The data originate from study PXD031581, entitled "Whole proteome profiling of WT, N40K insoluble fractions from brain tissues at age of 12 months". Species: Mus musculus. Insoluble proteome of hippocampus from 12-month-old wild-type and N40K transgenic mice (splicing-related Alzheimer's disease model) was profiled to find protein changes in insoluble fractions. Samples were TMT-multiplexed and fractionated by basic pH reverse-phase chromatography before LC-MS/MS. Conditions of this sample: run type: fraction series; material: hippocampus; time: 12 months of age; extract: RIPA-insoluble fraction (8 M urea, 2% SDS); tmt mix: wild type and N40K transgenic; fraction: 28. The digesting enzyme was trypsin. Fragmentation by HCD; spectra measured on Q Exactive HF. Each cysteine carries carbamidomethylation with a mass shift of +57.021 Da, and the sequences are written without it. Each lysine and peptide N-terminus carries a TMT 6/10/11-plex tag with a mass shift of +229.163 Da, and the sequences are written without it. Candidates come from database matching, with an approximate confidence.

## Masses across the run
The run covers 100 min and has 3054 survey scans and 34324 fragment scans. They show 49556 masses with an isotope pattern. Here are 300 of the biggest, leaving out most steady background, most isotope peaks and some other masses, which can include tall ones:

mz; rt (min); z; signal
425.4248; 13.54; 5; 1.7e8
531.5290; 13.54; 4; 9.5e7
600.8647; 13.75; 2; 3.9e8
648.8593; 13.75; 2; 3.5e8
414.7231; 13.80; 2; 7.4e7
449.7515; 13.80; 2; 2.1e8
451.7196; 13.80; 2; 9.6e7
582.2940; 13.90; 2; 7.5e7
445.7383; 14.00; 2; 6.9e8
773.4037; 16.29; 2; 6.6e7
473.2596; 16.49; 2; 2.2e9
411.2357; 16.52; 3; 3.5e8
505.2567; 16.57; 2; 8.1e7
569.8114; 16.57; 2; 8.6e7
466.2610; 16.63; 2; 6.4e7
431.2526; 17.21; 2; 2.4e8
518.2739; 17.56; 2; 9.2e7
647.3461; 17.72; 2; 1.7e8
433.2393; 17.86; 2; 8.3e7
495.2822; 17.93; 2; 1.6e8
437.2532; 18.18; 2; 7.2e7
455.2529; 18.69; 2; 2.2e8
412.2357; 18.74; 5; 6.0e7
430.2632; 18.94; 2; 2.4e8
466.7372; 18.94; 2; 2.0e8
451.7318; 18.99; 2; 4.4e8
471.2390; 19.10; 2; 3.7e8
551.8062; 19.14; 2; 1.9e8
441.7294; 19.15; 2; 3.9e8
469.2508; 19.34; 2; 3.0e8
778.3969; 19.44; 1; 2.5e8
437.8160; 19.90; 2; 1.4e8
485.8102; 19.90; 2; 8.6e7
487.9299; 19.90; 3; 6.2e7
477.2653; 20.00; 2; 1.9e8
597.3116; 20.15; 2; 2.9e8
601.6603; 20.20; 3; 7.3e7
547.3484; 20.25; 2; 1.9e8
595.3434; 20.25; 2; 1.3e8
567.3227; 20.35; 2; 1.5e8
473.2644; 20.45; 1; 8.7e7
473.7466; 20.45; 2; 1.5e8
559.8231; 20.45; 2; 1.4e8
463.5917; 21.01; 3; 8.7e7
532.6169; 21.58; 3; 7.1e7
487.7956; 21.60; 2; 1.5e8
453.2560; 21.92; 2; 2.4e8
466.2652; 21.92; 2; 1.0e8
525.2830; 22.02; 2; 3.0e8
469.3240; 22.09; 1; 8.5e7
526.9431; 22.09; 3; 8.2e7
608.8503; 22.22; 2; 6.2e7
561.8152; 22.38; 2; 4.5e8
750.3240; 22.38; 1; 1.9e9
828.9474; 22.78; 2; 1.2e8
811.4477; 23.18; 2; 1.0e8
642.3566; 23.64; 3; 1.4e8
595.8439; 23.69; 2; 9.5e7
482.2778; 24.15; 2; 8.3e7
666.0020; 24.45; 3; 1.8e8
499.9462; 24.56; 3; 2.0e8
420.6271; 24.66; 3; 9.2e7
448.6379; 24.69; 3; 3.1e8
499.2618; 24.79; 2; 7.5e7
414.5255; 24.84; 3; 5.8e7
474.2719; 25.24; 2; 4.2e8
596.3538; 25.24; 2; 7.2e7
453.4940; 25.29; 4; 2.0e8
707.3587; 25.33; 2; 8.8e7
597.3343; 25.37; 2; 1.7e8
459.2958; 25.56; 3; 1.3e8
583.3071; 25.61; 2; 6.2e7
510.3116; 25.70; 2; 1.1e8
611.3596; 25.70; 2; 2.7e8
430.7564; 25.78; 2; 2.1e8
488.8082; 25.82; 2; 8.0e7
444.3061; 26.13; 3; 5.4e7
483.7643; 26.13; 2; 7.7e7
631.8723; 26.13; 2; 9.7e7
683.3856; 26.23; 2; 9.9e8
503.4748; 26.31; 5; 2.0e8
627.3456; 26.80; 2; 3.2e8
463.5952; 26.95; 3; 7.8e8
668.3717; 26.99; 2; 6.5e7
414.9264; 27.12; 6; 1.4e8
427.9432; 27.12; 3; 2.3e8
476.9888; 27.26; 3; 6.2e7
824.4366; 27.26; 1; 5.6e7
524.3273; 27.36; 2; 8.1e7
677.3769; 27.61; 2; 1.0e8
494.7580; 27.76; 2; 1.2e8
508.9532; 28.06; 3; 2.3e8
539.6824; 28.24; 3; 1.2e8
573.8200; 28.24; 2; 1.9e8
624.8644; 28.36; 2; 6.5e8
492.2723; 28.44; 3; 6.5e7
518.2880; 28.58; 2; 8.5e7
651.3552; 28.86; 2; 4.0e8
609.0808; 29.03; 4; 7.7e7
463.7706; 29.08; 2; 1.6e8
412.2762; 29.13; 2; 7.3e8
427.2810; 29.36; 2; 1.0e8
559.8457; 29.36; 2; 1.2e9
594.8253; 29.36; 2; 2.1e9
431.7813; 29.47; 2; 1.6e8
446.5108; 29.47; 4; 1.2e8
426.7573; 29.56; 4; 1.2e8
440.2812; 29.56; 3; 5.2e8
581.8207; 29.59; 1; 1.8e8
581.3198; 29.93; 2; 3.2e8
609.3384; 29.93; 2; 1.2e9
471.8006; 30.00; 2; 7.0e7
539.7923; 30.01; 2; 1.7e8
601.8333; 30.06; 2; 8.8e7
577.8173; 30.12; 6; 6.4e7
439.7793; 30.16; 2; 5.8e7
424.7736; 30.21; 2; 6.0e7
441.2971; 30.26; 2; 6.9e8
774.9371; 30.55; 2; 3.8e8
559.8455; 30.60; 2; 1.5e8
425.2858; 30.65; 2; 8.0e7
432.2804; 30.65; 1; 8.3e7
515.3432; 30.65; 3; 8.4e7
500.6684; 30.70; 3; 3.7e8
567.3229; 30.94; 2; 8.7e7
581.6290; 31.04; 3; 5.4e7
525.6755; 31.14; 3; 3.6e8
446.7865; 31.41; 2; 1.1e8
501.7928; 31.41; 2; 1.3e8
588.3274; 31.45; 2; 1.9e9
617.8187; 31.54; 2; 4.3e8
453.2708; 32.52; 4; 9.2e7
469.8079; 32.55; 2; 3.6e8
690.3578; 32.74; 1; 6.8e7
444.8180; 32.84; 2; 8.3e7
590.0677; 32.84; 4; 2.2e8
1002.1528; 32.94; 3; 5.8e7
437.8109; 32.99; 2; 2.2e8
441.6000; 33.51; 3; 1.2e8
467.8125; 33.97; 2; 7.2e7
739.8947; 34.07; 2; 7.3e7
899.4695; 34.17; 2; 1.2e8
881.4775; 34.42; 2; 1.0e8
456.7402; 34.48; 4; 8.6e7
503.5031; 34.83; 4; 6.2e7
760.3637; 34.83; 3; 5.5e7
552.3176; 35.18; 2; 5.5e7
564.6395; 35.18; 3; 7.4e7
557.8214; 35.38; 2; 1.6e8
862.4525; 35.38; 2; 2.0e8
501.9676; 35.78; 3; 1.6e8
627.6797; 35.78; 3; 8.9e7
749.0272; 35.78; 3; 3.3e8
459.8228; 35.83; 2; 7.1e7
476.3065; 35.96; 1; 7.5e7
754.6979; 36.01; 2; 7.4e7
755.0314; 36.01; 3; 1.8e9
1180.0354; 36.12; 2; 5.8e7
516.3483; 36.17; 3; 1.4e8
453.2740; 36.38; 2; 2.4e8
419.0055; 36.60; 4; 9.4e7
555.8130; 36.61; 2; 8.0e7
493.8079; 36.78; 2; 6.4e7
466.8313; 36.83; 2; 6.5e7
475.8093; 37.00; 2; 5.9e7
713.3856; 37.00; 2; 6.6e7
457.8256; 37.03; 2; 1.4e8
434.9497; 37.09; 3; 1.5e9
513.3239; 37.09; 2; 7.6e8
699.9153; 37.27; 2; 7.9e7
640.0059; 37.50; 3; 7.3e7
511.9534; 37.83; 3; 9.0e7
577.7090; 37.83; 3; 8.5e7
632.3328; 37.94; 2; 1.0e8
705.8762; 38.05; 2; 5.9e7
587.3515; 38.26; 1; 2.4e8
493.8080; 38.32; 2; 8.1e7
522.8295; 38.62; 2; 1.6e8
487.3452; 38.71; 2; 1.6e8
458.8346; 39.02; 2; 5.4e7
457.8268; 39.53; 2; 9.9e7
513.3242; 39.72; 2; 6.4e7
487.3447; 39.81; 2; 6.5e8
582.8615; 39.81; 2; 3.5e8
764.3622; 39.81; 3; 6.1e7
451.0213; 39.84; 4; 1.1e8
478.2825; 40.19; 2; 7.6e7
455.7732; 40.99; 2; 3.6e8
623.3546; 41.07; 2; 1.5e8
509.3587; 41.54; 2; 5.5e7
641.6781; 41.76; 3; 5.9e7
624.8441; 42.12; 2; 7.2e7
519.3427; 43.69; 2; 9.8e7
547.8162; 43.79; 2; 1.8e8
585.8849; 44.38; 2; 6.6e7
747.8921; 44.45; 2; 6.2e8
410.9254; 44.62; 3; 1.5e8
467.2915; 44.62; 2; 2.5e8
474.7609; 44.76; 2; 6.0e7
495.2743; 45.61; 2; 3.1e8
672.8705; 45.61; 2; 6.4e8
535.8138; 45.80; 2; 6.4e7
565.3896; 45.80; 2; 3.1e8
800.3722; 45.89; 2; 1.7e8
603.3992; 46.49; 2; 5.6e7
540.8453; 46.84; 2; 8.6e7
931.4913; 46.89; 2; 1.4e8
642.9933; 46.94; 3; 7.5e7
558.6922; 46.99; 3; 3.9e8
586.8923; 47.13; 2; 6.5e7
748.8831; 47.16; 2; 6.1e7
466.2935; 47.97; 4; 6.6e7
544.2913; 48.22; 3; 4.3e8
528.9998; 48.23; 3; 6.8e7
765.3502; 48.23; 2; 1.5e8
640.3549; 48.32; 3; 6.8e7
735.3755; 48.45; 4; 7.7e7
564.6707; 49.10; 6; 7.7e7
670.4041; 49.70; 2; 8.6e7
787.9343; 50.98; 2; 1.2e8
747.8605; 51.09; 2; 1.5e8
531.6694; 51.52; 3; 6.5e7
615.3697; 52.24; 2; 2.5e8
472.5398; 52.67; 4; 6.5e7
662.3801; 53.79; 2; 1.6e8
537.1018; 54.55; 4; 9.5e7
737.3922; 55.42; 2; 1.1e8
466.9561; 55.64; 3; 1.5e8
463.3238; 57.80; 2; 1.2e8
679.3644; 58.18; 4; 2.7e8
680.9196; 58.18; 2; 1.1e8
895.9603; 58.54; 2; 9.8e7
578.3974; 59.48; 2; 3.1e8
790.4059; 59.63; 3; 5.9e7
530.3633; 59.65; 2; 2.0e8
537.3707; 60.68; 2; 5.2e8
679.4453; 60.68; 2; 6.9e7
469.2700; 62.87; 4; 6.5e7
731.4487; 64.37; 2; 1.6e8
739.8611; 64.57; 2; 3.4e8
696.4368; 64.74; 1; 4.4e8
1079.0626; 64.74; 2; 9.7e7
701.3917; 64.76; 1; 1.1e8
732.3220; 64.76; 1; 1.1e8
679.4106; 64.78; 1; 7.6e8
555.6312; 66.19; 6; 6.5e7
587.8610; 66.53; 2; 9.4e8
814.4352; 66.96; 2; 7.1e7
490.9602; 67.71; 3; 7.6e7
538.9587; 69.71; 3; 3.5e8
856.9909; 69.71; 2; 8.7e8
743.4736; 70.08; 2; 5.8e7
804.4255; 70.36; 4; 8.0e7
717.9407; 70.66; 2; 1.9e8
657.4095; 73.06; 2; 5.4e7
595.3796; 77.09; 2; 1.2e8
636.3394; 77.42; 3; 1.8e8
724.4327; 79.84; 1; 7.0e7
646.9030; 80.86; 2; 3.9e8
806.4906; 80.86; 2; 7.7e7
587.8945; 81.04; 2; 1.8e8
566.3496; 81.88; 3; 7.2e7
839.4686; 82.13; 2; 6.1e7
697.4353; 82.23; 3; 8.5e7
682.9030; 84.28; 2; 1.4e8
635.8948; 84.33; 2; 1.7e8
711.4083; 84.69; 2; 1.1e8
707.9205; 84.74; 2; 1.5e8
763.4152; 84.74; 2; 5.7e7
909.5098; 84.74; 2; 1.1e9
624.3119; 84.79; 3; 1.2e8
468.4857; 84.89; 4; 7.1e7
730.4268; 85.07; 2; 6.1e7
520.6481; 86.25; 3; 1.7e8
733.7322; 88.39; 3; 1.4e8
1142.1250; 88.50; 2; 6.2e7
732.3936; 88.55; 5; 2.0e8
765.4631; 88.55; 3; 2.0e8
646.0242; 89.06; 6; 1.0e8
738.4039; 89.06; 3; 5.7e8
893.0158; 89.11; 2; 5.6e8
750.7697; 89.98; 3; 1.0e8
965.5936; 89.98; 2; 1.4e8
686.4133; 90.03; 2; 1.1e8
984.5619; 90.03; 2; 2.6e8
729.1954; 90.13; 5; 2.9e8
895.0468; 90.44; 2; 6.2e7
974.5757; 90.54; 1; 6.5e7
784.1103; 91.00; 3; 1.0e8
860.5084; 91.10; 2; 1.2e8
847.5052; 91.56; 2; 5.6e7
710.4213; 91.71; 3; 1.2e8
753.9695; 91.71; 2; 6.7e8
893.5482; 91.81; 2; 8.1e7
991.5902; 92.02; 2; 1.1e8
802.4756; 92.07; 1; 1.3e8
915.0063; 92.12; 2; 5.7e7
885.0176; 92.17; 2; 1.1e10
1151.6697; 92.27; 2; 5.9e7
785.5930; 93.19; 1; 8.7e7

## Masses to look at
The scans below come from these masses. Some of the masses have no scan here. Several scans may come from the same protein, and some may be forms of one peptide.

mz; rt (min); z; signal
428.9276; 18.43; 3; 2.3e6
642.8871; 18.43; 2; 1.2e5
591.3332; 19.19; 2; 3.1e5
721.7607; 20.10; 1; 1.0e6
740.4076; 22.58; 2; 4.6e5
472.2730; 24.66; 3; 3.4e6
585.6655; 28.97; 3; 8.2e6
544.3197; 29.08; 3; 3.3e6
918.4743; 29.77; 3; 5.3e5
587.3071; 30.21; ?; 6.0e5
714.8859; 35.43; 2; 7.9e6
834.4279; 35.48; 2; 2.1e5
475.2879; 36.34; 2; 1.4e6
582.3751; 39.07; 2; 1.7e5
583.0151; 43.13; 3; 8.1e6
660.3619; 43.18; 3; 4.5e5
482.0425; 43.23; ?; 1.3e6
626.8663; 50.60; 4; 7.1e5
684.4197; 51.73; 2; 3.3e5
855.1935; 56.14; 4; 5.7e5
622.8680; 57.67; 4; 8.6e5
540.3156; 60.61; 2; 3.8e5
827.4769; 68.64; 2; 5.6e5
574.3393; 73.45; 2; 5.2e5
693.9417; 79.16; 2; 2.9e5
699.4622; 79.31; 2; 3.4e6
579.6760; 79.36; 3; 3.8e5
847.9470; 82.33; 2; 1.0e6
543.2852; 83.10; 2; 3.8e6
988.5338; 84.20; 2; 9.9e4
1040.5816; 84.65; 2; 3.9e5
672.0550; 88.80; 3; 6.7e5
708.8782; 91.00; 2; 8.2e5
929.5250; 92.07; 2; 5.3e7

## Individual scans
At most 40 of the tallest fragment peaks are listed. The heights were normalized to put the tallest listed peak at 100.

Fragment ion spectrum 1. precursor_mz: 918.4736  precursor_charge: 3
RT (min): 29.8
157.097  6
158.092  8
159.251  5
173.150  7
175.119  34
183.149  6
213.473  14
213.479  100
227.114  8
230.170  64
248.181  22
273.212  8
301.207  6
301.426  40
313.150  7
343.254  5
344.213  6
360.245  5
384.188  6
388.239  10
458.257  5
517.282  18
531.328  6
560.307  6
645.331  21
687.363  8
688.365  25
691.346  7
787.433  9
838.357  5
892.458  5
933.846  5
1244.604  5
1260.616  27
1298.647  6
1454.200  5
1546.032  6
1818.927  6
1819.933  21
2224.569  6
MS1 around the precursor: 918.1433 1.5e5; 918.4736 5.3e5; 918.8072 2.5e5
Peptide: ASESSSRPPPGPLPSTTTQPSQASR selected as M+1 [0.90]
Protein: GRB2-associated and regulator of MAPK protein 2 (Garem2, Q6PAJ3)
Fragment annotation: 175.119 [y1], 645.331 [y6], 1260.616 [y12], 1818.927 [y18], 301.207 [b1], 388.239 [b2], 517.282 [b3], 691.346 [b5], 158.092 [y1-NH3], 273.212 [a1], 360.245 [a2], 313.150 [int. QPS], 384.188 [int. PSQA], 230.170 [tag ion], 1819.933 [y18 isotope]

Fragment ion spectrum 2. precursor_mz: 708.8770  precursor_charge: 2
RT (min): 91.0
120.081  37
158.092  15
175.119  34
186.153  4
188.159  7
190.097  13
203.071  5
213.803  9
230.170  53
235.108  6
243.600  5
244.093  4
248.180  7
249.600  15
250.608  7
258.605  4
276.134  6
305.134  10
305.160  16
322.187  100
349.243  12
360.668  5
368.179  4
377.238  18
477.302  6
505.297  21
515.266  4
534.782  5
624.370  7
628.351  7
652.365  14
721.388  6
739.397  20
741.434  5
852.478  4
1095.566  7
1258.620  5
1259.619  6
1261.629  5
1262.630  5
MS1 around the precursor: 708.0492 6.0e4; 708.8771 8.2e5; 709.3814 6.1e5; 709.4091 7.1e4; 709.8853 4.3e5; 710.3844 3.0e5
Peptide: FQFSLQDFR [0.99]
Protein: Serine/threonine-protein kinase N2 (Pkn2, Q8BWW9)
Fragment annotation: 175.119 [y1], 322.187 [y2], 377.238 [b1], 505.297 [b2], 652.365 [b3], 739.397 [b4], 852.478 [b5], 1095.566 [b7], 158.092 [y1-NH3], 305.160 [y2-NH3], 721.388 [b4-H2O], 349.243 [a1], 477.302 [a2], 624.370 [a3], 235.108 [int. FS], 244.093 [int. QD], 276.134 [int. QF], 120.081 [Imm-F], 230.170 [tag ion]

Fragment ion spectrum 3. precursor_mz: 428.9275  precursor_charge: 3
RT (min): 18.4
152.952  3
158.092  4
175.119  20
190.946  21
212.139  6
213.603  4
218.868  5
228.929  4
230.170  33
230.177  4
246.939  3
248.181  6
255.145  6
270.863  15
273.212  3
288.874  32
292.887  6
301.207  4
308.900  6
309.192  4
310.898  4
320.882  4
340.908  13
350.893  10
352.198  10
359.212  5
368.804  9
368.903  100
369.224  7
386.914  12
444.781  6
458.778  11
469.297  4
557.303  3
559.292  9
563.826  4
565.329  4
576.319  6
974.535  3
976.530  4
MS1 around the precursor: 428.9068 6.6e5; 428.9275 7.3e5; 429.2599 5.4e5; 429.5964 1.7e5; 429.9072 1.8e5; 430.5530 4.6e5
Peptide: EAEKPPR [0.95]
Protein: SH3 and multiple ankyrin repeat domains protein 3 (Shank3, Q4ACU6)
Fragment annotation: 175.119 [y1], 369.224 [y3], 359.212 [b1], 559.292 [b3], 458.778 [b4²⁺], 158.092 [y1-NH3], 255.145 [y2-NH3], 352.198 [y3-NH3], 230.170 [tag ion]

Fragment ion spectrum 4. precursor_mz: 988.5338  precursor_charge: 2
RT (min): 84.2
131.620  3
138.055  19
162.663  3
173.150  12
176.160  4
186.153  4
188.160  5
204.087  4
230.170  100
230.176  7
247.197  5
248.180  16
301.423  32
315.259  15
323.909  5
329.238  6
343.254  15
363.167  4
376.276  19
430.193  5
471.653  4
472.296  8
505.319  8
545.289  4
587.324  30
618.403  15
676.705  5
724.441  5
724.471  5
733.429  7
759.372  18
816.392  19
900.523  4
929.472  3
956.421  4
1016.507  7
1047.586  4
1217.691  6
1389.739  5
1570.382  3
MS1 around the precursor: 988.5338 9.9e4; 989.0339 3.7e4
Peptide: LEDGDGISLNDIEK [0.99]
Protein: CBP80/20-dependent translation initiation factor (Ctif, Q6PEE2)
Fragment annotation: 376.276 [y1], 505.319 [y2], 618.403 [y3], 733.429 [y4], 1047.586 [y7], 1217.691 [y9], 1389.739 [y11], 343.254 [b1], 472.296 [b2], 587.324 [b3], 759.372 [b5], 816.392 [b6], 929.472 [b7], 1016.507 [b8], 315.259 [a1], 430.193 [int. SLND], 230.170 [tag ion]

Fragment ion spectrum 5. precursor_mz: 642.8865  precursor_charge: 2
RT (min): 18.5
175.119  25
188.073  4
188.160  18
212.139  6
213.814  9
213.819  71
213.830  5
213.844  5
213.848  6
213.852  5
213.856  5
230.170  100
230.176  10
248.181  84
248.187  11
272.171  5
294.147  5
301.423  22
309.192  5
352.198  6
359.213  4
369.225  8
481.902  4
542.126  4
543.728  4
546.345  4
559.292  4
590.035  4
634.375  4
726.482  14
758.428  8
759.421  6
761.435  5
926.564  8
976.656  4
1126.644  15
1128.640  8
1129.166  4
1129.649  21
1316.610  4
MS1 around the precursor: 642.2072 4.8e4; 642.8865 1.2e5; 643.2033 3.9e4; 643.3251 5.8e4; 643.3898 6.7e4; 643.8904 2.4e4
Same neutral mass as scan 3, at another charge and at about the same time. Recurring here: that scan's b1, b3, y1 and y3.
Peptide: EAEKPPR [0.90]
Protein: SH3 and multiple ankyrin repeat domains protein 3 (Shank3, Q4ACU6)
Fragment annotation: 175.119 [y1], 272.171 [y2], 369.225 [y3], 726.482 [y4], 926.564 [y6], 359.213 [b1], 559.292 [b3], 352.198 [y3-NH3], 634.375 [p-NH3²⁺], 230.170 [tag ion]

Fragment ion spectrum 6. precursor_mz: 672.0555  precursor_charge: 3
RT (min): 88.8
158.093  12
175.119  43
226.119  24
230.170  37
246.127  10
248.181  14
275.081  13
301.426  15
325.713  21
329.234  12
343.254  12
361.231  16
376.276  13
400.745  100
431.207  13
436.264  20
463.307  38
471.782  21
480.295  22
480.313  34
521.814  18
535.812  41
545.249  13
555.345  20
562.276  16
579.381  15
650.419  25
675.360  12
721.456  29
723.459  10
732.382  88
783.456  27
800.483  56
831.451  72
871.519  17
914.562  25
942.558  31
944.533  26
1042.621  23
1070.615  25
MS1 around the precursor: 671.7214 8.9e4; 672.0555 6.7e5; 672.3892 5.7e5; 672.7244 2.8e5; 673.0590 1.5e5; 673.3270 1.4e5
Peptide: RSVLDAAQIVGLNCLR [0.99]
Protein: Heat shock protein 105 kDa (Hsph1, Q61699)
Fragment annotation: 175.119 [y1], 562.276 [y4], 675.360 [y5], 732.382 [y6], 831.451 [y7], 944.533 [y8], 800.483 [b5], 400.745 [b5²⁺], 871.519 [b6], 436.264 [b6²⁺], 942.558 [b7], 471.782 [b7²⁺], 1070.615 [b8], 535.812 [b8²⁺], 158.093 [y1-NH3], 431.207 [y3-NH3], 545.249 [y4-NH3], 555.345 [b3-NH3], 783.456 [b5-NH3], 914.562 [a7], 1042.621 [a8], 275.081 [int. NC], 230.170 [tag ion]

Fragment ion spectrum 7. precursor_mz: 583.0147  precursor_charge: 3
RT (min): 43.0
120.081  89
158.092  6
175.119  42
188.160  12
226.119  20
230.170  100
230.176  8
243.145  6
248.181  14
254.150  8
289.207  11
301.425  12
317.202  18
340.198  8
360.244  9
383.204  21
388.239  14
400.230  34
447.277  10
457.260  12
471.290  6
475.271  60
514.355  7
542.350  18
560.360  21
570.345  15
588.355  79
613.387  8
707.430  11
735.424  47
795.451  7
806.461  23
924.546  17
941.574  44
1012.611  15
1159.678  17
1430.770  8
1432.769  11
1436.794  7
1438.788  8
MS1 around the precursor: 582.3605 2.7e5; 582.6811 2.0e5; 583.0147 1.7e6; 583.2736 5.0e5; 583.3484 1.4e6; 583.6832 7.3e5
Peptide: SASLFAPSKPQR [0.99]
Protein: SH3 and multiple ankyrin repeat domains protein 3 (Shank3, Q4ACU6)
Fragment annotation: 175.119 [y1], 400.230 [y3], 941.574 [y6], 471.290 [y6²⁺], 1012.611 [y7], 1159.678 [y8], 317.202 [b1], 388.239 [b2], 475.271 [b3], 588.355 [b4], 735.424 [b5], 806.461 [b6], 158.092 [y1-NH3], 383.204 [y3-NH3], 924.546 [y6-NH3], 457.260 [b3-H2O], 570.345 [b4-H2O], 289.207 [a1], 360.244 [a2], 447.277 [a3], 560.360 [a4], 707.430 [a5], 226.119 [int. PQ], 542.350 [int. PSK], 613.387 [int. APSK], 120.081 [Imm-F], 230.170 [tag ion]

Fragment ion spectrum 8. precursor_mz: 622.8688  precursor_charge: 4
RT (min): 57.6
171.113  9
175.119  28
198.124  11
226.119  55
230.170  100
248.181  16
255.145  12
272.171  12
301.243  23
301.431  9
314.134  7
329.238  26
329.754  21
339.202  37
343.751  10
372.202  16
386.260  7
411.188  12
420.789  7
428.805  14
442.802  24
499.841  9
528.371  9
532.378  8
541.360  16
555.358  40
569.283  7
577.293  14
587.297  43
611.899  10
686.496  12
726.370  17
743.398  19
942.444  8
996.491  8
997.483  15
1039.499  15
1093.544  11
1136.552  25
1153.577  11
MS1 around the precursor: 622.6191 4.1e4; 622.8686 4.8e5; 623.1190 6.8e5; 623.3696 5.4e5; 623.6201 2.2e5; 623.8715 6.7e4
Peptide: VKPTPQLLPPTDRPMSPR [0.99]
Protein: Caskin-1 (Caskin1, Q6P9K8)
Fragment annotation: 175.119 [y1], 272.171 [y2], 587.297 [y5], 743.398 [y6], 372.202 [y6²⁺], 1153.577 [y10], 577.293 [y10²⁺], 329.238 [b1], 686.496 [b2], 343.751 [b2²⁺], 442.802 [b4²⁺], 555.358 [b6²⁺], 611.899 [b7²⁺], 255.145 [y2-NH3], 569.283 [y5-H2O], 726.370 [y6-NH3], 942.444 [y8-NH3], 1039.499 [y9-NH3], 1136.552 [y10-NH3], 301.243 [a1], 198.124 [int. PQ-CO], 226.119 [int. PQ], 314.134 [int. PTD], 339.202 [int. PQL], 411.188 [int. PPTD], 230.170 [tag ion]

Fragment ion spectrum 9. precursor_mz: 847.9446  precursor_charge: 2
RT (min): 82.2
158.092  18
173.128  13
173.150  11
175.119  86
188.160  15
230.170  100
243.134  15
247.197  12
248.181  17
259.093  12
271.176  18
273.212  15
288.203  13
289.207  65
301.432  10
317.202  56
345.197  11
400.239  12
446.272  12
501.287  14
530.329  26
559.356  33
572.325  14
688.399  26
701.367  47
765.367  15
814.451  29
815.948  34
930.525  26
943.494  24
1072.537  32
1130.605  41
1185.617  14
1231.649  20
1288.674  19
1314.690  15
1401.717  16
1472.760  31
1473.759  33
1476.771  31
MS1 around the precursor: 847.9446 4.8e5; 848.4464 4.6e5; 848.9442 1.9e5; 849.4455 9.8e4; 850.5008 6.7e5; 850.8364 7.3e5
Peptide: SM[Oxidation]TAELEELASIR [0.99]
Protein: SH3 and multiple ankyrin repeat domains protein 3 (Shank3, Q4ACU6)
Fragment annotation: 175.119 [y1], 288.203 [y2], 446.272 [y4], 559.356 [y5], 688.399 [y6], 930.525 [y8], 1130.605 [y10], 1231.649 [y11], 317.202 [b1], 765.367 [b5], 158.092 [y1-NH3], 271.176 [y2-NH3], 1314.690 [y12-CH4SO], 400.239 [b2-CH4SO], 501.287 [b3-CH4SO], 572.325 [b4-CH4SO], 701.367 [b5-CH4SO], 814.451 [b6-CH4SO], 943.494 [b7-CH4SO], 1072.537 [b8-CH4SO], 1185.617 [b9-CH4SO], 289.207 [a1], 815.948 [p-CH4SO²⁺], 243.134 [int. EL], 259.093 [int. EE], 230.170 [tag ion]

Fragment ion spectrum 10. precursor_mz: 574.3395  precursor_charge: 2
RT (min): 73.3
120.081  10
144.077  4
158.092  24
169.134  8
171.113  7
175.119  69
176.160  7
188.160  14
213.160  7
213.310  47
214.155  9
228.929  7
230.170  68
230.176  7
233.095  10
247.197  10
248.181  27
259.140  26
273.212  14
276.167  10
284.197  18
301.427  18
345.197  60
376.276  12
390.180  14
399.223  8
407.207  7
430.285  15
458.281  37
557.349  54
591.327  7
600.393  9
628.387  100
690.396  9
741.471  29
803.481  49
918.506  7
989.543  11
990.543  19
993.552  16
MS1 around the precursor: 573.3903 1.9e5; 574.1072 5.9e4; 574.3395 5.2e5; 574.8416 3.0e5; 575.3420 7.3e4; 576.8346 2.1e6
Peptide: DIVALMTR [0.99]
Protein: DNA topoisomerase 2-beta (Top2b, Q64511)
Fragment annotation: 175.119 [y1], 276.167 [y2], 407.207 [y3], 591.327 [y5], 690.396 [y6], 803.481 [y7], 345.197 [b1], 458.281 [b2], 557.349 [b3], 628.387 [b4], 741.471 [b5], 158.092 [y1-NH3], 259.140 [y2-NH3], 390.180 [y3-NH3], 430.285 [a2], 600.393 [a4], 171.113 [int. VA], 213.160 [int. IV], 233.095 [int. MT], 284.197 [int. IVA], 230.170 [tag ion]

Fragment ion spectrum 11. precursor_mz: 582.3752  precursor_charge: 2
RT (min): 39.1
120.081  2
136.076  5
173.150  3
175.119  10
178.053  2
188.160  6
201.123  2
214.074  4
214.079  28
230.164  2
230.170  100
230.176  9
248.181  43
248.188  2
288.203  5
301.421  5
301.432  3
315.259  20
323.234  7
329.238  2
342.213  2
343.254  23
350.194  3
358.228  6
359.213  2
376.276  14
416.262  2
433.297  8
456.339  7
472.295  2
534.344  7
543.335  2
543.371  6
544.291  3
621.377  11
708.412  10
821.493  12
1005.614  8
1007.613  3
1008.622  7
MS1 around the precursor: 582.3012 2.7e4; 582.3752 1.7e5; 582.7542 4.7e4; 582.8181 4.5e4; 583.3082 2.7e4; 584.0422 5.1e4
Peptide: ILSSTGK [0.99]
Protein: Putative malate dehydrogenase 1B (Mdh1b, Q5F204)
Fragment annotation: 376.276 [y1], 433.297 [y2], 534.344 [y3], 621.377 [y4], 708.412 [y5], 821.493 [y6], 343.254 [b1], 456.339 [b2], 543.371 [b3], 315.259 [a1], 230.170 [tag ion]

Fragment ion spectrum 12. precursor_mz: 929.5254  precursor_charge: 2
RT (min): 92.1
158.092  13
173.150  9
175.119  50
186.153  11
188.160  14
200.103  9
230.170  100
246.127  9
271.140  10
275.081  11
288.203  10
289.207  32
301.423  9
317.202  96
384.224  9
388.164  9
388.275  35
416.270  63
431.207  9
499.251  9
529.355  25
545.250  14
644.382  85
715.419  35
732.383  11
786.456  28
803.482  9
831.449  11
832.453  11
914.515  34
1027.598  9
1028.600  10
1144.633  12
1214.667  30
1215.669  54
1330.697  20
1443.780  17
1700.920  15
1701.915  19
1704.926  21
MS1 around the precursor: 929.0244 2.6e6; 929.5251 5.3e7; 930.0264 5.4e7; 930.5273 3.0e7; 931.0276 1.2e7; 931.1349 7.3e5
Against scan 6, this peptide measures about 156.11 Da lighter. The peaks in common include that scan's y1, y6 and y7. Shifted by that mass: that scan's b5 to 644.382 (b4 here), b6 to 715.419 (b5 here), b7 to 786.456 (b6 here), b8 to 914.515 (b7 here).
Peptide: SVLDAAQIVGLNCLR [0.99]
Protein: Heat shock protein 105 kDa (Hsph1, Q61699)
Fragment annotation: 175.119 [y1], 288.203 [y2], 732.383 [y6], 831.449 [y7], 1214.667 [y11], 317.202 [b1], 416.270 [b2], 529.355 [b3], 644.382 [b4], 715.419 [b5], 786.456 [b6], 914.515 [b7], 1027.598 [b8], 158.092 [y1-NH3], 431.207 [y3-NH3], 545.250 [y4-NH3], 289.207 [a1], 388.275 [a2], 200.103 [int. AQ], 271.140 [int. AAQ], 275.081 [int. NC], 384.224 [int. AAQI], 388.164 [int. LNC], 230.170 [tag ion], 832.453 [y7 isotope], 1028.600 [b8 isotope]

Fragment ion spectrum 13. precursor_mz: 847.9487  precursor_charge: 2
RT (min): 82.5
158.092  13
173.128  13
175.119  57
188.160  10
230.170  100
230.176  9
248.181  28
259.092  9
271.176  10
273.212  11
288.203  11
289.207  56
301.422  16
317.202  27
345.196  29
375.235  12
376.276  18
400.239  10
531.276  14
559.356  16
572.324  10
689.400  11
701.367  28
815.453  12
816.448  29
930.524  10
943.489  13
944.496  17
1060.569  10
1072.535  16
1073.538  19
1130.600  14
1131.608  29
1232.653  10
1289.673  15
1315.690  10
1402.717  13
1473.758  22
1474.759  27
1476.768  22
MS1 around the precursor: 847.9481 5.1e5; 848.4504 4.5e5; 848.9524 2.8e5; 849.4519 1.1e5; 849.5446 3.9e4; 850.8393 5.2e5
Same precursor as scan 9 and at about the same time. The peaks in common include that scan's b1, y1, y2, y5, y8 and y10.
Peptide: SM[Oxidation]TAELEELASIR [0.99]
Protein: SH3 and multiple ankyrin repeat domains protein 3 (Shank3, Q4ACU6)
Fragment annotation: 175.119 [y1], 288.203 [y2], 375.235 [y3], 559.356 [y5], 930.524 [y8], 1130.600 [y10], 317.202 [b1], 158.092 [y1-NH3], 271.176 [y2-NH3], 400.239 [b2-CH4SO], 572.324 [b4-CH4SO], 701.367 [b5-CH4SO], 943.489 [b7-CH4SO], 1072.535 [b8-CH4SO], 289.207 [a1], 230.170 [tag ion], 1073.538 [b8-CH4SO isotope]

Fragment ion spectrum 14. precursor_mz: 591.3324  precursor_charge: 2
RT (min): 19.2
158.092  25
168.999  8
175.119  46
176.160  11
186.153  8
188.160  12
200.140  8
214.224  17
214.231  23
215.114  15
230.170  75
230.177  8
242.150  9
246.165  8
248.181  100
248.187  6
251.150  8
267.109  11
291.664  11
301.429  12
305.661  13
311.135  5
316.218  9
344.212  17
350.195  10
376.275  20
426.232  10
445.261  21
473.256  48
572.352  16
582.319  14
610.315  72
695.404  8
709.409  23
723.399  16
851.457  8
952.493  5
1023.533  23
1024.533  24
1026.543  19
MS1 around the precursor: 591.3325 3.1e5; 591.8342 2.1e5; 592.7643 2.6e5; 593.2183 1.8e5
Peptide: NEHIQVGR [0.99]
Protein: DnaJ homolog subfamily C member 10 (Dnajc10, Q9DC23)
Fragment annotation: 175.119 [y1], 572.352 [y5], 709.409 [y6], 344.212 [b1], 473.256 [b2], 610.315 [b3], 723.399 [b4], 851.457 [b5], 426.232 [b5²⁺], 158.092 [y1-NH3], 215.114 [y2-NH3], 316.218 [a1], 445.261 [a2], 695.404 [a4], 242.150 [int. IQ], 251.150 [int. HI], 267.109 [int. EH], 230.170 [tag ion]

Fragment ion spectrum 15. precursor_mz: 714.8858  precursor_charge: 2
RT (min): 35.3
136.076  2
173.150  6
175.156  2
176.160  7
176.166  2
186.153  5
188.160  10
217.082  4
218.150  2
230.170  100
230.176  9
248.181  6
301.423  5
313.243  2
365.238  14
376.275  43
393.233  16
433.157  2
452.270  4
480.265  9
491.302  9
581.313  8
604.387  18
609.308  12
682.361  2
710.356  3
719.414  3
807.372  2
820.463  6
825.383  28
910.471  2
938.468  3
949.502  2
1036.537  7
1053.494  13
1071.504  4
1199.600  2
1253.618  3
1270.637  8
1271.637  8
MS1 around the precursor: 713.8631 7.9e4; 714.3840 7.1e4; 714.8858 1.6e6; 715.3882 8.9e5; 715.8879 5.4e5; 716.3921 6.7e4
Peptide: YSETDLDK [0.99]
Protein: PH and SEC7 domain-containing protein 1 (Psd, Q5DTT2)
Fragment annotation: 376.275 [y1], 491.302 [y2], 604.387 [y3], 719.414 [y4], 820.463 [y5], 949.502 [y6], 1036.537 [y7], 393.233 [b1], 480.265 [b2], 609.308 [b3], 710.356 [b4], 825.383 [b5], 938.468 [b6], 1053.494 [b7], 807.372 [b5-H2O], 365.238 [a1], 452.270 [a2], 581.313 [a3], 682.361 [a4], 910.471 [a6], 217.082 [int. SE], 433.157 [int. SETD], 136.076 [Imm-Y], 230.170 [tag ion]

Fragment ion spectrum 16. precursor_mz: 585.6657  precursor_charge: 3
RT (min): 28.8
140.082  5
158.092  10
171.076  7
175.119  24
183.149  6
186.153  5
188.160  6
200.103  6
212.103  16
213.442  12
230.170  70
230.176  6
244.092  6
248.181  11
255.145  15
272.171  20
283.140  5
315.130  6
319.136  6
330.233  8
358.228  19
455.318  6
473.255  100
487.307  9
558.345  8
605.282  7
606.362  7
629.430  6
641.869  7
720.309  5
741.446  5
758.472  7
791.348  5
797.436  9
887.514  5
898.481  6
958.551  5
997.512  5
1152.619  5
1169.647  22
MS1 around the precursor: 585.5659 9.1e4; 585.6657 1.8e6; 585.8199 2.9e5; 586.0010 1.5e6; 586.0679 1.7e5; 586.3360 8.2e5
Peptide: QDLPNAEEKPR [0.99]
Protein: Heat shock protein 105 kDa (Hsph1, Q61699)
Fragment annotation: 175.119 [y1], 272.171 [y2], 629.430 [y3], 758.472 [y4], 887.514 [y5], 958.551 [y6], 1169.647 [y8], 641.869 [y9²⁺], 358.228 [b1], 473.255 [b2], 797.436 [b5], 997.512 [b7], 158.092 [y1-NH3], 255.145 [y2-NH3], 741.446 [y4-NH3], 1152.619 [y8-NH3], 330.233 [a1], 558.345 [a3], 212.103 [int. PN], 283.140 [int. PNA], 315.130 [int. NAE], 455.318 [int. KP], 487.307 [int. EK], 898.481 [int. PNAEEK], 230.170 [tag ion]

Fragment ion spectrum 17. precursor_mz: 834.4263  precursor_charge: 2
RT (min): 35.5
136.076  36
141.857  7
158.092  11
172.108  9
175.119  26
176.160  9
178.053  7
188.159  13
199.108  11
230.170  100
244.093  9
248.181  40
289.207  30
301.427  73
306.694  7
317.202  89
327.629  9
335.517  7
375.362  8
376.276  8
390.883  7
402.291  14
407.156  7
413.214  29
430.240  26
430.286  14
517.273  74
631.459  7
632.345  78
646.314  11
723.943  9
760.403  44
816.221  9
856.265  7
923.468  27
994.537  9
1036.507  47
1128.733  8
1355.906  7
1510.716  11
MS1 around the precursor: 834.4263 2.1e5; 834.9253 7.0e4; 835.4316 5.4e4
Peptide: SISDQYVESPTGR [0.99]
Protein: Sphingomyelin phosphodiesterase 4 (Smpd4, Q6ZPR5)
Fragment annotation: 175.119 [y1], 430.240 [y4], 517.273 [y5], 646.314 [y6], 1036.507 [y9], 317.202 [b1], 430.286 [b2], 632.345 [b4], 760.403 [b5], 923.468 [b6], 158.092 [y1-NH3], 413.214 [y4-NH3], 289.207 [a1], 402.291 [a2], 199.108 [int. PT], 244.093 [int. DQ], 407.156 [int. DQY], 136.076 [Imm-Y], 230.170 [tag ion]

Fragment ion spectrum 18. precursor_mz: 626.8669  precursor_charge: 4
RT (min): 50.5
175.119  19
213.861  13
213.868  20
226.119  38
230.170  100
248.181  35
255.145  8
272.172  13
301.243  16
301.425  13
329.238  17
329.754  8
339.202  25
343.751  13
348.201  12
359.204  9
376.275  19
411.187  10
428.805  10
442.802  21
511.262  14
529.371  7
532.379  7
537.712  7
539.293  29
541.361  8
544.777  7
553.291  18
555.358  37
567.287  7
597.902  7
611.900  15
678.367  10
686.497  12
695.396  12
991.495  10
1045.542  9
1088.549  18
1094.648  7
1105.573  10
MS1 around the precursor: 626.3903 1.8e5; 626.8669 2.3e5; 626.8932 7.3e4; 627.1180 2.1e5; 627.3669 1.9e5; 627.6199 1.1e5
Compared with scan 8, the neutral mass is about 15.99 Da heavier. Recurring here: that scan's b1, b2, b2²⁺, b4²⁺, b6²⁺, b7²⁺, y1 and y2.
Peptide: VKPTPQLLPPTDRPM[Oxidation]SPR [0.90]
Protein: Caskin-1 (Caskin1, Q6P9K8)
Fragment annotation: 175.119 [y1], 272.172 [y2], 359.204 [y3], 329.238 [b1], 686.497 [b2], 343.751 [b2²⁺], 442.802 [b4²⁺], 555.358 [b6²⁺], 611.900 [b7²⁺], 255.145 [y2-NH3], 539.293 [y5-CH4SO], 695.396 [y6-CH4SO], 1105.573 [y10-CH4SO], 301.243 [a1], 339.202 [int. PQL], 411.187 [int. PPTD], 567.287 [int. PPTDR], 230.170 [tag ion]

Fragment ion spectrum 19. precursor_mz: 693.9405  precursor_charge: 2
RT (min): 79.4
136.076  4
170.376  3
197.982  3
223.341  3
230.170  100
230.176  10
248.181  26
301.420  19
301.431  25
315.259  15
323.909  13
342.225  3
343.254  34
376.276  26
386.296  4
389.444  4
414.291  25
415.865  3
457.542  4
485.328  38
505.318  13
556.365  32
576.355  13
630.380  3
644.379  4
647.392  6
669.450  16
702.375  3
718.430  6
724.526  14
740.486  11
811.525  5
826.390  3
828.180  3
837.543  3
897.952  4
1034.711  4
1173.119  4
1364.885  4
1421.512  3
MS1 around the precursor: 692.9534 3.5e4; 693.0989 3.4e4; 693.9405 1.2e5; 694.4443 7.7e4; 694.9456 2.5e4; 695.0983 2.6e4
Peptide: LAAALAAAEK [0.99]
Protein: Microtubule-associated serine/threonine-protein kinase 2 (Mast2, Q60592)
Fragment annotation: 376.276 [y1], 505.318 [y2], 576.355 [y3], 647.392 [y4], 718.430 [y5], 343.254 [b1], 414.291 [b2], 485.328 [b3], 556.365 [b4], 669.450 [b5], 740.486 [b6], 811.525 [b7], 315.259 [a1], 386.296 [a2], 230.170 [tag ion]

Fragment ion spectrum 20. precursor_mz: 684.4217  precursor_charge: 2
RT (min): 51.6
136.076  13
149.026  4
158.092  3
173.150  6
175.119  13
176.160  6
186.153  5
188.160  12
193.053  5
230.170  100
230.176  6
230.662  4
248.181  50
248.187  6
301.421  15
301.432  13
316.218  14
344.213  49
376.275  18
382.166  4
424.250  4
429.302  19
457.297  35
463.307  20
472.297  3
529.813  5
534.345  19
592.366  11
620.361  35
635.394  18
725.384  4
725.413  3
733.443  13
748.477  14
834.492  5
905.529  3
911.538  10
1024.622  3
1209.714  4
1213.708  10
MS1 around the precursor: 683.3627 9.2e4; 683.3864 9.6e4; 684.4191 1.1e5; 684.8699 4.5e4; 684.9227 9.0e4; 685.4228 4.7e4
Peptide: NLYLTASK [0.99]
Protein: Ras-related protein Rab-34 (Rab34, Q64008)
Fragment annotation: 376.275 [y1], 463.307 [y2], 534.345 [y3], 635.394 [y4], 748.477 [y5], 911.538 [y6], 1024.622 [y7], 344.213 [b1], 457.297 [b2], 620.361 [b3], 733.443 [b4], 834.492 [b5], 905.529 [b6], 316.218 [a1], 429.302 [a2], 592.366 [a3], 136.076 [Imm-Y], 230.170 [tag ion]

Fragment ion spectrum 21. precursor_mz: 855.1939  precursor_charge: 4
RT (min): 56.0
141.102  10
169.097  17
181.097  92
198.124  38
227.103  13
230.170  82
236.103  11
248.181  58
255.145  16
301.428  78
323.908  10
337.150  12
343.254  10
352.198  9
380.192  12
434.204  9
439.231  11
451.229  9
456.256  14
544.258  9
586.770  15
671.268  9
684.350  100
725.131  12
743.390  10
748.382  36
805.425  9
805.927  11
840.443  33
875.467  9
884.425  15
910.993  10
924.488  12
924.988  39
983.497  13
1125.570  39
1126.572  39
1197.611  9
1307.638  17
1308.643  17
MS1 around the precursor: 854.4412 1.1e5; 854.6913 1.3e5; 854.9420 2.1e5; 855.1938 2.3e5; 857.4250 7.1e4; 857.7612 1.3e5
Peptide: LGAEEERPGTPELAPAPM[Oxidation]QAAAVAEPMPSPR selected as M+2 [0.55] or LGAEEERPGTPELAPAP[Oxidation]MQAAAVAEPMPSPR selected as M+2 [0.30]
The fragments leave the site open.
Protein: SH3 and multiple ankyrin repeat domains protein 3 (Shank3, Q4ACU6)
Fragment annotation (top candidate): 456.256 [y4], 684.350 [y6], 884.425 [y8], 983.497 [y9], 1125.570 [y11], 343.254 [b1], 748.382 [b12²⁺], 840.443 [b14²⁺], 924.488 [b16²⁺], 255.145 [y2-NH3], 439.231 [y4-NH3], 434.204 [y8-NH3²⁺], 1307.638 [y13-NH3], 230.170 [tag ion], 924.988 [b16²⁺ isotope], 1126.572 [y11 isotope], 1308.643 [y13-NH3 isotope]

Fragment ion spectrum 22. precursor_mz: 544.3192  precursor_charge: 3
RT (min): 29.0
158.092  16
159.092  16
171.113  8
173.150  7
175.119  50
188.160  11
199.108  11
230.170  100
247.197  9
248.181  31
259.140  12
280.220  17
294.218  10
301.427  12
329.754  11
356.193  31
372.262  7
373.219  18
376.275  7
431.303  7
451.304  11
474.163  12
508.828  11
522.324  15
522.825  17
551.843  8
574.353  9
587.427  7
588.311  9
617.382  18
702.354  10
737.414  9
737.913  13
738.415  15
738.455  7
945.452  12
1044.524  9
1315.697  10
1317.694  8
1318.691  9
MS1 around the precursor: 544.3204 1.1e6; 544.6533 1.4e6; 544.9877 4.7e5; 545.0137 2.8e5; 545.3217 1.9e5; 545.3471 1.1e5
Peptide: KVGWNSQPTR [0.99]
Protein: Isobutyryl-CoA dehydrogenase, mitochondrial (Acad8, Q9D7B6)
Fragment annotation: 175.119 [y1], 373.219 [y3], 588.311 [y5], 702.354 [y6], 945.452 [y8], 1044.524 [y9], 587.427 [b1], 294.218 [b1²⁺], 372.262 [b3²⁺], 522.324 [b5²⁺], 158.092 [y1-NH3], 259.140 [y2-NH3], 356.193 [y3-NH3], 159.092 [Imm-W], 230.170 [tag ion], 522.825 [b5²⁺ isotope]

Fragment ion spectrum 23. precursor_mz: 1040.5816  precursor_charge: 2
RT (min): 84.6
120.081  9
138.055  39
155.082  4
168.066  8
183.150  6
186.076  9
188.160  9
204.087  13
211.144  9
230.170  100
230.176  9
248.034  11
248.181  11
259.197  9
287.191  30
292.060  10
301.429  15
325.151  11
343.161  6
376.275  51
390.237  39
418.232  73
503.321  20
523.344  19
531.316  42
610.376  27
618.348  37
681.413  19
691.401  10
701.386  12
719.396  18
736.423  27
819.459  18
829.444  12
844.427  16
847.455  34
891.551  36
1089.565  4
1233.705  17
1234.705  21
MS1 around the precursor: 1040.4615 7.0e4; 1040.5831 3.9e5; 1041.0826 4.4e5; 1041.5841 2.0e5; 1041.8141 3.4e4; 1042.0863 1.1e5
Peptide: GMISTQPGSTPLASFK [0.99]
Protein: BTB/POZ domain-containing protein KCTD3 (Kctd3, Q8BFX3) (or a close relative)
Fragment annotation: 376.275 [y1], 523.344 [y2], 610.376 [y3], 681.413 [y4], 891.551 [y6], 1233.705 [y10], 287.191 [b1], 418.232 [b2], 531.316 [b3], 618.348 [b4], 719.396 [b5], 847.455 [b6], 701.386 [b5-H2O], 829.444 [b6-H2O], 259.197 [a1], 390.237 [a2], 503.321 [a3], 691.401 [a5], 819.459 [a6], 155.082 [int. PG], 183.150 [int. PL-CO], 211.144 [int. PL], 343.161 [int. PGST], 120.081 [Imm-F], 230.170 [tag ion], 1234.705 [y10 isotope]

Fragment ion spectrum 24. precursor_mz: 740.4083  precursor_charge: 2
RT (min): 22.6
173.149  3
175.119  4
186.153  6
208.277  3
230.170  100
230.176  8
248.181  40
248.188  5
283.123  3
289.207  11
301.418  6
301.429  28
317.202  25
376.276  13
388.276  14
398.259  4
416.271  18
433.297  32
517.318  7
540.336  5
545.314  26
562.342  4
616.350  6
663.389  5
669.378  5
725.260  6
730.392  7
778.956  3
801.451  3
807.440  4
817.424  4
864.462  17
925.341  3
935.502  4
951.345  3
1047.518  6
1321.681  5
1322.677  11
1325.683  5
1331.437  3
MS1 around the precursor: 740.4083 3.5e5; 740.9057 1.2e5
Peptide: SVEAGGSTEGK [0.99]
Protein: Solute carrier family 23 member 2 (Slc23a2, Q9EPR4)
Fragment annotation: 376.276 [y1], 433.297 [y2], 562.342 [y3], 663.389 [y4], 807.440 [y6], 864.462 [y7], 935.502 [y8], 317.202 [b1], 416.271 [b2], 545.314 [b3], 616.350 [b4], 730.392 [b6], 817.424 [b7], 1047.518 [b9], 398.259 [b2-H2O], 289.207 [a1], 388.276 [a2], 517.318 [a3], 230.170 [tag ion]

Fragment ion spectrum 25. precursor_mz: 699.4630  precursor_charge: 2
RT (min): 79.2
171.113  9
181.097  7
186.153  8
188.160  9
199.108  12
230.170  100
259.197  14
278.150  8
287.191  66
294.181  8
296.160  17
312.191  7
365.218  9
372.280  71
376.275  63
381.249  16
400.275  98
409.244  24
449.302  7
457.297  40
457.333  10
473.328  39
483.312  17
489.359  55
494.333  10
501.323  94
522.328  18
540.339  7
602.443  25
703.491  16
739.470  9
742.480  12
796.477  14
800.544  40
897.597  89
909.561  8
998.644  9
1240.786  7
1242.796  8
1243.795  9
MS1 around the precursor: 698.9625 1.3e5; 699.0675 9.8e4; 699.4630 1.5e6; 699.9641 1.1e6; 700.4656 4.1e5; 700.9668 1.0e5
Peptide: GLTPPTILK [0.99]
Protein: SH3 and multiple ankyrin repeat domains protein 3 (Shank3, Q4ACU6)
Fragment annotation: 376.275 [y1], 489.359 [y2], 602.443 [y3], 703.491 [y4], 800.544 [y5], 897.597 [y6], 449.302 [y6²⁺], 998.644 [y7], 287.191 [b1], 400.275 [b2], 501.323 [b3], 796.477 [b6], 909.561 [b7], 483.312 [b3-H2O], 259.197 [a1], 372.280 [a2], 473.328 [a3], 171.113 [int. TP-CO], 181.097 [int. TP-H2O], 199.108 [int. TP], 278.150 [int. TPP-H2O], 294.181 [int. LTP-H2O], 296.160 [int. TPP], 312.191 [int. LTP], 409.244 [int. LTPP], 522.328 [int. PPTIL], 230.170 [tag ion]

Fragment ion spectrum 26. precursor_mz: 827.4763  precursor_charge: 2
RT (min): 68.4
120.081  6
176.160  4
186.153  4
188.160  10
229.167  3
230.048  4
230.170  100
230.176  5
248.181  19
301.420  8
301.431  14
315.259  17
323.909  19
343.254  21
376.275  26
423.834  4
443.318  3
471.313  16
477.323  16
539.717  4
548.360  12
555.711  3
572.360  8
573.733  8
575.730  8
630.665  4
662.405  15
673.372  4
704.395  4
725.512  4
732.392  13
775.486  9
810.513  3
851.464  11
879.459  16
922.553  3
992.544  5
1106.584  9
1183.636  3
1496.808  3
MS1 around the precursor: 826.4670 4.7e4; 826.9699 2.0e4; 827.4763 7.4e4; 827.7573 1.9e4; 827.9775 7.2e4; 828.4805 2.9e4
Peptide: LQTCFINATK [0.99]
Protein: IQ calmodulin-binding motif-containing protein 1 (Iqcb1, Q8BP00)
Fragment annotation: 376.275 [y1], 477.323 [y2], 548.360 [y3], 662.405 [y4], 775.486 [y5], 922.553 [y6], 1183.636 [y8], 343.254 [b1], 471.313 [b2], 572.360 [b3], 732.392 [b4], 879.459 [b5], 992.544 [b6], 1106.584 [b7], 315.259 [a1], 443.318 [a2], 704.395 [a4], 851.464 [a5], 120.081 [Imm-F], 230.170 [tag ion]

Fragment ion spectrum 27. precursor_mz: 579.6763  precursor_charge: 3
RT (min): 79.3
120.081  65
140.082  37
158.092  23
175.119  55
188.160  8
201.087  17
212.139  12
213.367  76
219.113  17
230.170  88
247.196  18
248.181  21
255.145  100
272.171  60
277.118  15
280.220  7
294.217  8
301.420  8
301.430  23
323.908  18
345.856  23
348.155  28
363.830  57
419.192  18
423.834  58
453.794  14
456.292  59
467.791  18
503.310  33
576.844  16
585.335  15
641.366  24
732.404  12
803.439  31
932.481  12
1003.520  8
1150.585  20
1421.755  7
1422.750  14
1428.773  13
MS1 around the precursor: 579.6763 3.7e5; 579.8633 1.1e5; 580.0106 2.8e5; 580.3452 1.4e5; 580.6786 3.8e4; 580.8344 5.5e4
Peptide: KFAEAFEAIPR [0.99]
Protein: T-complex protein 1 subunit theta (Cct8, P42932)
Fragment annotation: 175.119 [y1], 272.171 [y2], 456.292 [y4], 585.335 [y5], 732.404 [y6], 803.439 [y7], 932.481 [y8], 1003.520 [y9], 1150.585 [y10], 294.217 [b1²⁺], 467.791 [b4²⁺], 503.310 [b5²⁺], 576.844 [b6²⁺], 641.366 [b7²⁺], 158.092 [y1-NH3], 255.145 [y2-NH3], 201.087 [int. AE], 219.113 [int. FA], 277.118 [int. FE], 348.155 [int. FAE], 419.192 [int. FAEA], 120.081 [Imm-F], 230.170 [tag ion]

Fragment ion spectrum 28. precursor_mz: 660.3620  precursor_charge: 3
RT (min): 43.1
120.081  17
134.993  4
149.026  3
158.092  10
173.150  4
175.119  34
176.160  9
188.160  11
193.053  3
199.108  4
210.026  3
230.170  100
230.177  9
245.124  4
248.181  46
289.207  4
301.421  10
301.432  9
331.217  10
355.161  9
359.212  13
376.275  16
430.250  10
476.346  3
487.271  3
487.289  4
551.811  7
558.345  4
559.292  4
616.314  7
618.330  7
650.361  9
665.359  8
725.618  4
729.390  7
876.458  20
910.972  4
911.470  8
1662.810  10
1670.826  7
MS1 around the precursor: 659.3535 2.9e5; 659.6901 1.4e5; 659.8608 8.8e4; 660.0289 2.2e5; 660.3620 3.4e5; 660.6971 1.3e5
Peptide: EAEGKEPEQFLSR selected as M+1 [0.99]
Protein: IQ calmodulin-binding motif-containing protein 1 (Iqcb1, Q8BP00)
Fragment annotation: 175.119 [y1], 650.361 [y5], 876.458 [y7], 359.212 [b1], 430.250 [b2], 559.292 [b3], 616.314 [b4], 487.289 [b5²⁺], 551.811 [b6²⁺], 158.092 [y1-NH3], 245.124 [y2-NH3], 331.217 [a1], 355.161 [int. PEQ], 120.081 [Imm-F], 230.170 [tag ion]

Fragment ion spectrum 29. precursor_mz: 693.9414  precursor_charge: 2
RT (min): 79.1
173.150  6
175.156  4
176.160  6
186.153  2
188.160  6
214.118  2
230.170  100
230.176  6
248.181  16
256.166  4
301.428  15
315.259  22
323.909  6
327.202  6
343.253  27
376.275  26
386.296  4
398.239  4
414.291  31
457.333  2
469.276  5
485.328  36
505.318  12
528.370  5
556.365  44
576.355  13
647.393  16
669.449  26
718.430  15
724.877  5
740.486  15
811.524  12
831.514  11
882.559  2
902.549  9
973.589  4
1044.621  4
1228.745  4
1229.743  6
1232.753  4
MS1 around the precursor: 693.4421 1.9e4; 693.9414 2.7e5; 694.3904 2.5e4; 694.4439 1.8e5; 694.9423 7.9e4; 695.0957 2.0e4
The same precursor as scan 19 and at about the same time. The peaks in common include scan 19's b5, b6, b7, y1, y2, y3, y4 and y5.
Peptide: LAAALAAAEK [0.99]
Protein: Microtubule-associated serine/threonine-protein kinase 2 (Mast2, Q60592)
Fragment annotation: 376.275 [y1], 505.318 [y2], 576.355 [y3], 647.393 [y4], 718.430 [y5], 831.514 [y6], 902.549 [y7], 973.589 [y8], 1044.621 [y9], 343.253 [b1], 414.291 [b2], 485.328 [b3], 556.365 [b4], 669.449 [b5], 740.486 [b6], 811.524 [b7], 882.559 [b8], 315.259 [a1], 386.296 [a2], 457.333 [a3], 528.370 [a4], 214.118 [int. AAA], 256.166 [int. AAL], 327.202 [int. AAAL], 230.170 [tag ion]

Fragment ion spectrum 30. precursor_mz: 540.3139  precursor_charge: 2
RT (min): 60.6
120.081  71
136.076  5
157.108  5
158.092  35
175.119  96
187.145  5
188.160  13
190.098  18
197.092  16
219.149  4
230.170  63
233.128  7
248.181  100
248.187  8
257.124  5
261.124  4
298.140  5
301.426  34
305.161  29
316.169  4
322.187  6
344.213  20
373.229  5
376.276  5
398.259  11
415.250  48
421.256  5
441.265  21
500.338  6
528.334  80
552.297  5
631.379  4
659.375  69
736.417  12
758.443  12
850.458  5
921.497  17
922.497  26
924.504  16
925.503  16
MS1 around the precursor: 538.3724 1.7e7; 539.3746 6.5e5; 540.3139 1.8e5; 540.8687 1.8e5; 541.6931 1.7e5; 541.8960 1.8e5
Peptide: NALMVFR [0.99]
Protein: Sphingomyelin phosphodiesterase 4 (Smpd4, Q6ZPR5)
Fragment annotation: 175.119 [y1], 322.187 [y2], 421.256 [y3], 552.297 [y4], 736.417 [y6], 344.213 [b1], 415.250 [b2], 528.334 [b3], 659.375 [b4], 758.443 [b5], 157.108 [y1-H2O], 158.092 [y1-NH3], 305.161 [y2-NH3], 500.338 [a3], 631.379 [a4], 316.169 [int. ALM], 120.081 [Imm-F], 230.170 [tag ion]

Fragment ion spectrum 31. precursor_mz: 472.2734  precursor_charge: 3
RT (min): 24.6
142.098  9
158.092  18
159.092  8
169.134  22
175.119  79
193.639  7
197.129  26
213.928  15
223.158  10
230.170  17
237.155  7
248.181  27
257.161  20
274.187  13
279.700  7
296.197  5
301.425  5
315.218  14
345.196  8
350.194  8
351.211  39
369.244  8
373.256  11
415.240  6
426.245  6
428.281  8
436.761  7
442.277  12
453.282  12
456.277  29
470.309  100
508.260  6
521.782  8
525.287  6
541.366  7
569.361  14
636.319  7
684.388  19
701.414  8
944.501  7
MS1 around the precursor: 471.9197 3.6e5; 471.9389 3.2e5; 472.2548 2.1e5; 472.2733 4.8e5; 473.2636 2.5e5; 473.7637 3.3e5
Peptide: RSLDQDPVVR selected as M+1 [0.99]
Protein: Heat shock protein 105 kDa (Hsph1, Q61699)
Fragment annotation: 175.119 [y1], 274.187 [y2], 373.256 [y3], 470.309 [y4], 193.639 [b1²⁺], 237.155 [b2²⁺], 701.414 [b4], 351.211 [b4²⁺], 415.240 [b5²⁺], 944.501 [b6], 158.092 [y1-NH3], 257.161 [y2-NH3], 453.282 [y4-NH3], 456.277 [b2-NH3], 569.361 [b3-NH3], 684.388 [b4-NH3], 169.134 [int. PV-CO], 197.129 [int. PV], 296.197 [int. PVV], 230.170 [tag ion]

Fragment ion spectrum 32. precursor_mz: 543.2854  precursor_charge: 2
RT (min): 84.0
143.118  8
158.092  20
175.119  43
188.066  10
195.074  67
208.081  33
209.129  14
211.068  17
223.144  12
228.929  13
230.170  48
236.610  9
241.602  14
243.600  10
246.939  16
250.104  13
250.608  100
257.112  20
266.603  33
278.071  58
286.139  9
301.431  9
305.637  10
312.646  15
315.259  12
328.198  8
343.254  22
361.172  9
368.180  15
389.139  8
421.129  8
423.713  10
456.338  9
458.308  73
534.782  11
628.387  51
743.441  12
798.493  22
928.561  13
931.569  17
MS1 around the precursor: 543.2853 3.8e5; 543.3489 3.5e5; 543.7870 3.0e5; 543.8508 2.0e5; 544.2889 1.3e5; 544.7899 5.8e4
Peptide: no peptide assigned

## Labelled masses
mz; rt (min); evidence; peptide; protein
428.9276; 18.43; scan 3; EAEKPPR; Shank3
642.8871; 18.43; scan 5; EAEKPPR; Shank3
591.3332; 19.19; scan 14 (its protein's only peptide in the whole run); NEHIQVGR; Dnajc10 (rests on one peptide)
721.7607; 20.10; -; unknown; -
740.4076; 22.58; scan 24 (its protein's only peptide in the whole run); SVEAGGSTEGK; Slc23a2 (rests on one peptide)
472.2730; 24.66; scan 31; RSLDQDPVVR selected as M+1; Hsph1
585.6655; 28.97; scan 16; QDLPNAEEKPR; Hsph1
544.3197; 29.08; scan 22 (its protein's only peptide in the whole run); KVGWNSQPTR; Acad8 (rests on one peptide)
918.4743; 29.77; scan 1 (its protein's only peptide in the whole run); ASESSSRPPPGPLPSTTTQPSQASR selected as M+1; Garem2 (rests on one peptide)
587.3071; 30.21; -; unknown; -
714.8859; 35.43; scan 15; YSETDLDK; Psd
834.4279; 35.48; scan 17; SISDQYVESPTGR; Smpd4
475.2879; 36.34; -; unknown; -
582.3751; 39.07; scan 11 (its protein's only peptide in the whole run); ILSSTGK; Mdh1b (rests on one peptide)
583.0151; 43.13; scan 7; SASLFAPSKPQR; Shank3
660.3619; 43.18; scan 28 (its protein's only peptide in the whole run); EAEGKEPEQFLSR selected as M+1; Iqcb1 (rests on one peptide)
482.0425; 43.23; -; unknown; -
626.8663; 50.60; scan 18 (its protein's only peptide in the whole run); VKPTPQLLPPTDRPM[Oxidation]SPR; Caskin1 (rests on one peptide)
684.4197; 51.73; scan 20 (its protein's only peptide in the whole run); NLYLTASK; Rab34 (rests on one peptide)
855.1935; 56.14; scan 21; LGAEEERPGTPELAPAPM[Oxidation]QAAAVAEPMPSPR selected as M+2 (site uncertain); Shank3
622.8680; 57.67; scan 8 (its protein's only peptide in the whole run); VKPTPQLLPPTDRPMSPR; Caskin1 (rests on one peptide)
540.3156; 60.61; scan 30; NALMVFR; Smpd4
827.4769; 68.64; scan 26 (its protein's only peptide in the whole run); LQTCFINATK; Iqcb1 (rests on one peptide)
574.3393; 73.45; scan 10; DIVALMTR; Top2b
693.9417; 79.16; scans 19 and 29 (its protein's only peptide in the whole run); LAAALAAAEK; Mast2 (rests on one peptide)
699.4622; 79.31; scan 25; GLTPPTILK; Shank3
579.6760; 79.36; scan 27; KFAEAFEAIPR; Cct8
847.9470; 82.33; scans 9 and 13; SM[Oxidation]TAELEELASIR; Shank3
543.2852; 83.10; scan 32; unknown; -
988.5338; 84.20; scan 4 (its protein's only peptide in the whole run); LEDGDGISLNDIEK; Ctif (rests on one peptide)
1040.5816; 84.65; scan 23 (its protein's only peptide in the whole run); GMISTQPGSTPLASFK; Kctd3 (or a close relative) (rests on one peptide)
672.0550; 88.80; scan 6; RSVLDAAQIVGLNCLR; Hsph1
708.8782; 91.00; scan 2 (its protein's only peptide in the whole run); FQFSLQDFR; Pkn2 (rests on one peptide)
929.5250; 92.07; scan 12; SVLDAAQIVGLNCLR; Hsph1

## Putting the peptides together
- Scans 3, 5, 7, 9, 13, 21 and 25: 5 peptides of SH3 and multiple ankyrin repeat domains protein 3 (Shank3, Q4ACU6). These scans cover residues 694-706, 937-948, 1177-1183, 1225-1255 and 1602-1610 of its 1730 residues.
- Scans 6, 12, 16 and 31: 4 peptides of Heat shock protein 105 kDa (Hsph1, Q61699). These scans cover residues 154-169, 186-196 and 773-782 of its 858 residues.
- Scans 17 and 30: 2 peptides of Sphingomyelin phosphodiesterase 4 (Smpd4, Q6ZPR5). These scans cover residues 461-467 and 566-578 of its 823 residues.
- Scans 26 and 28: 2 peptides of IQ calmodulin-binding motif-containing protein 1 (Iqcb1, Q8BP00). These scans cover residues 122-131 and 529-541 of its 598 residues.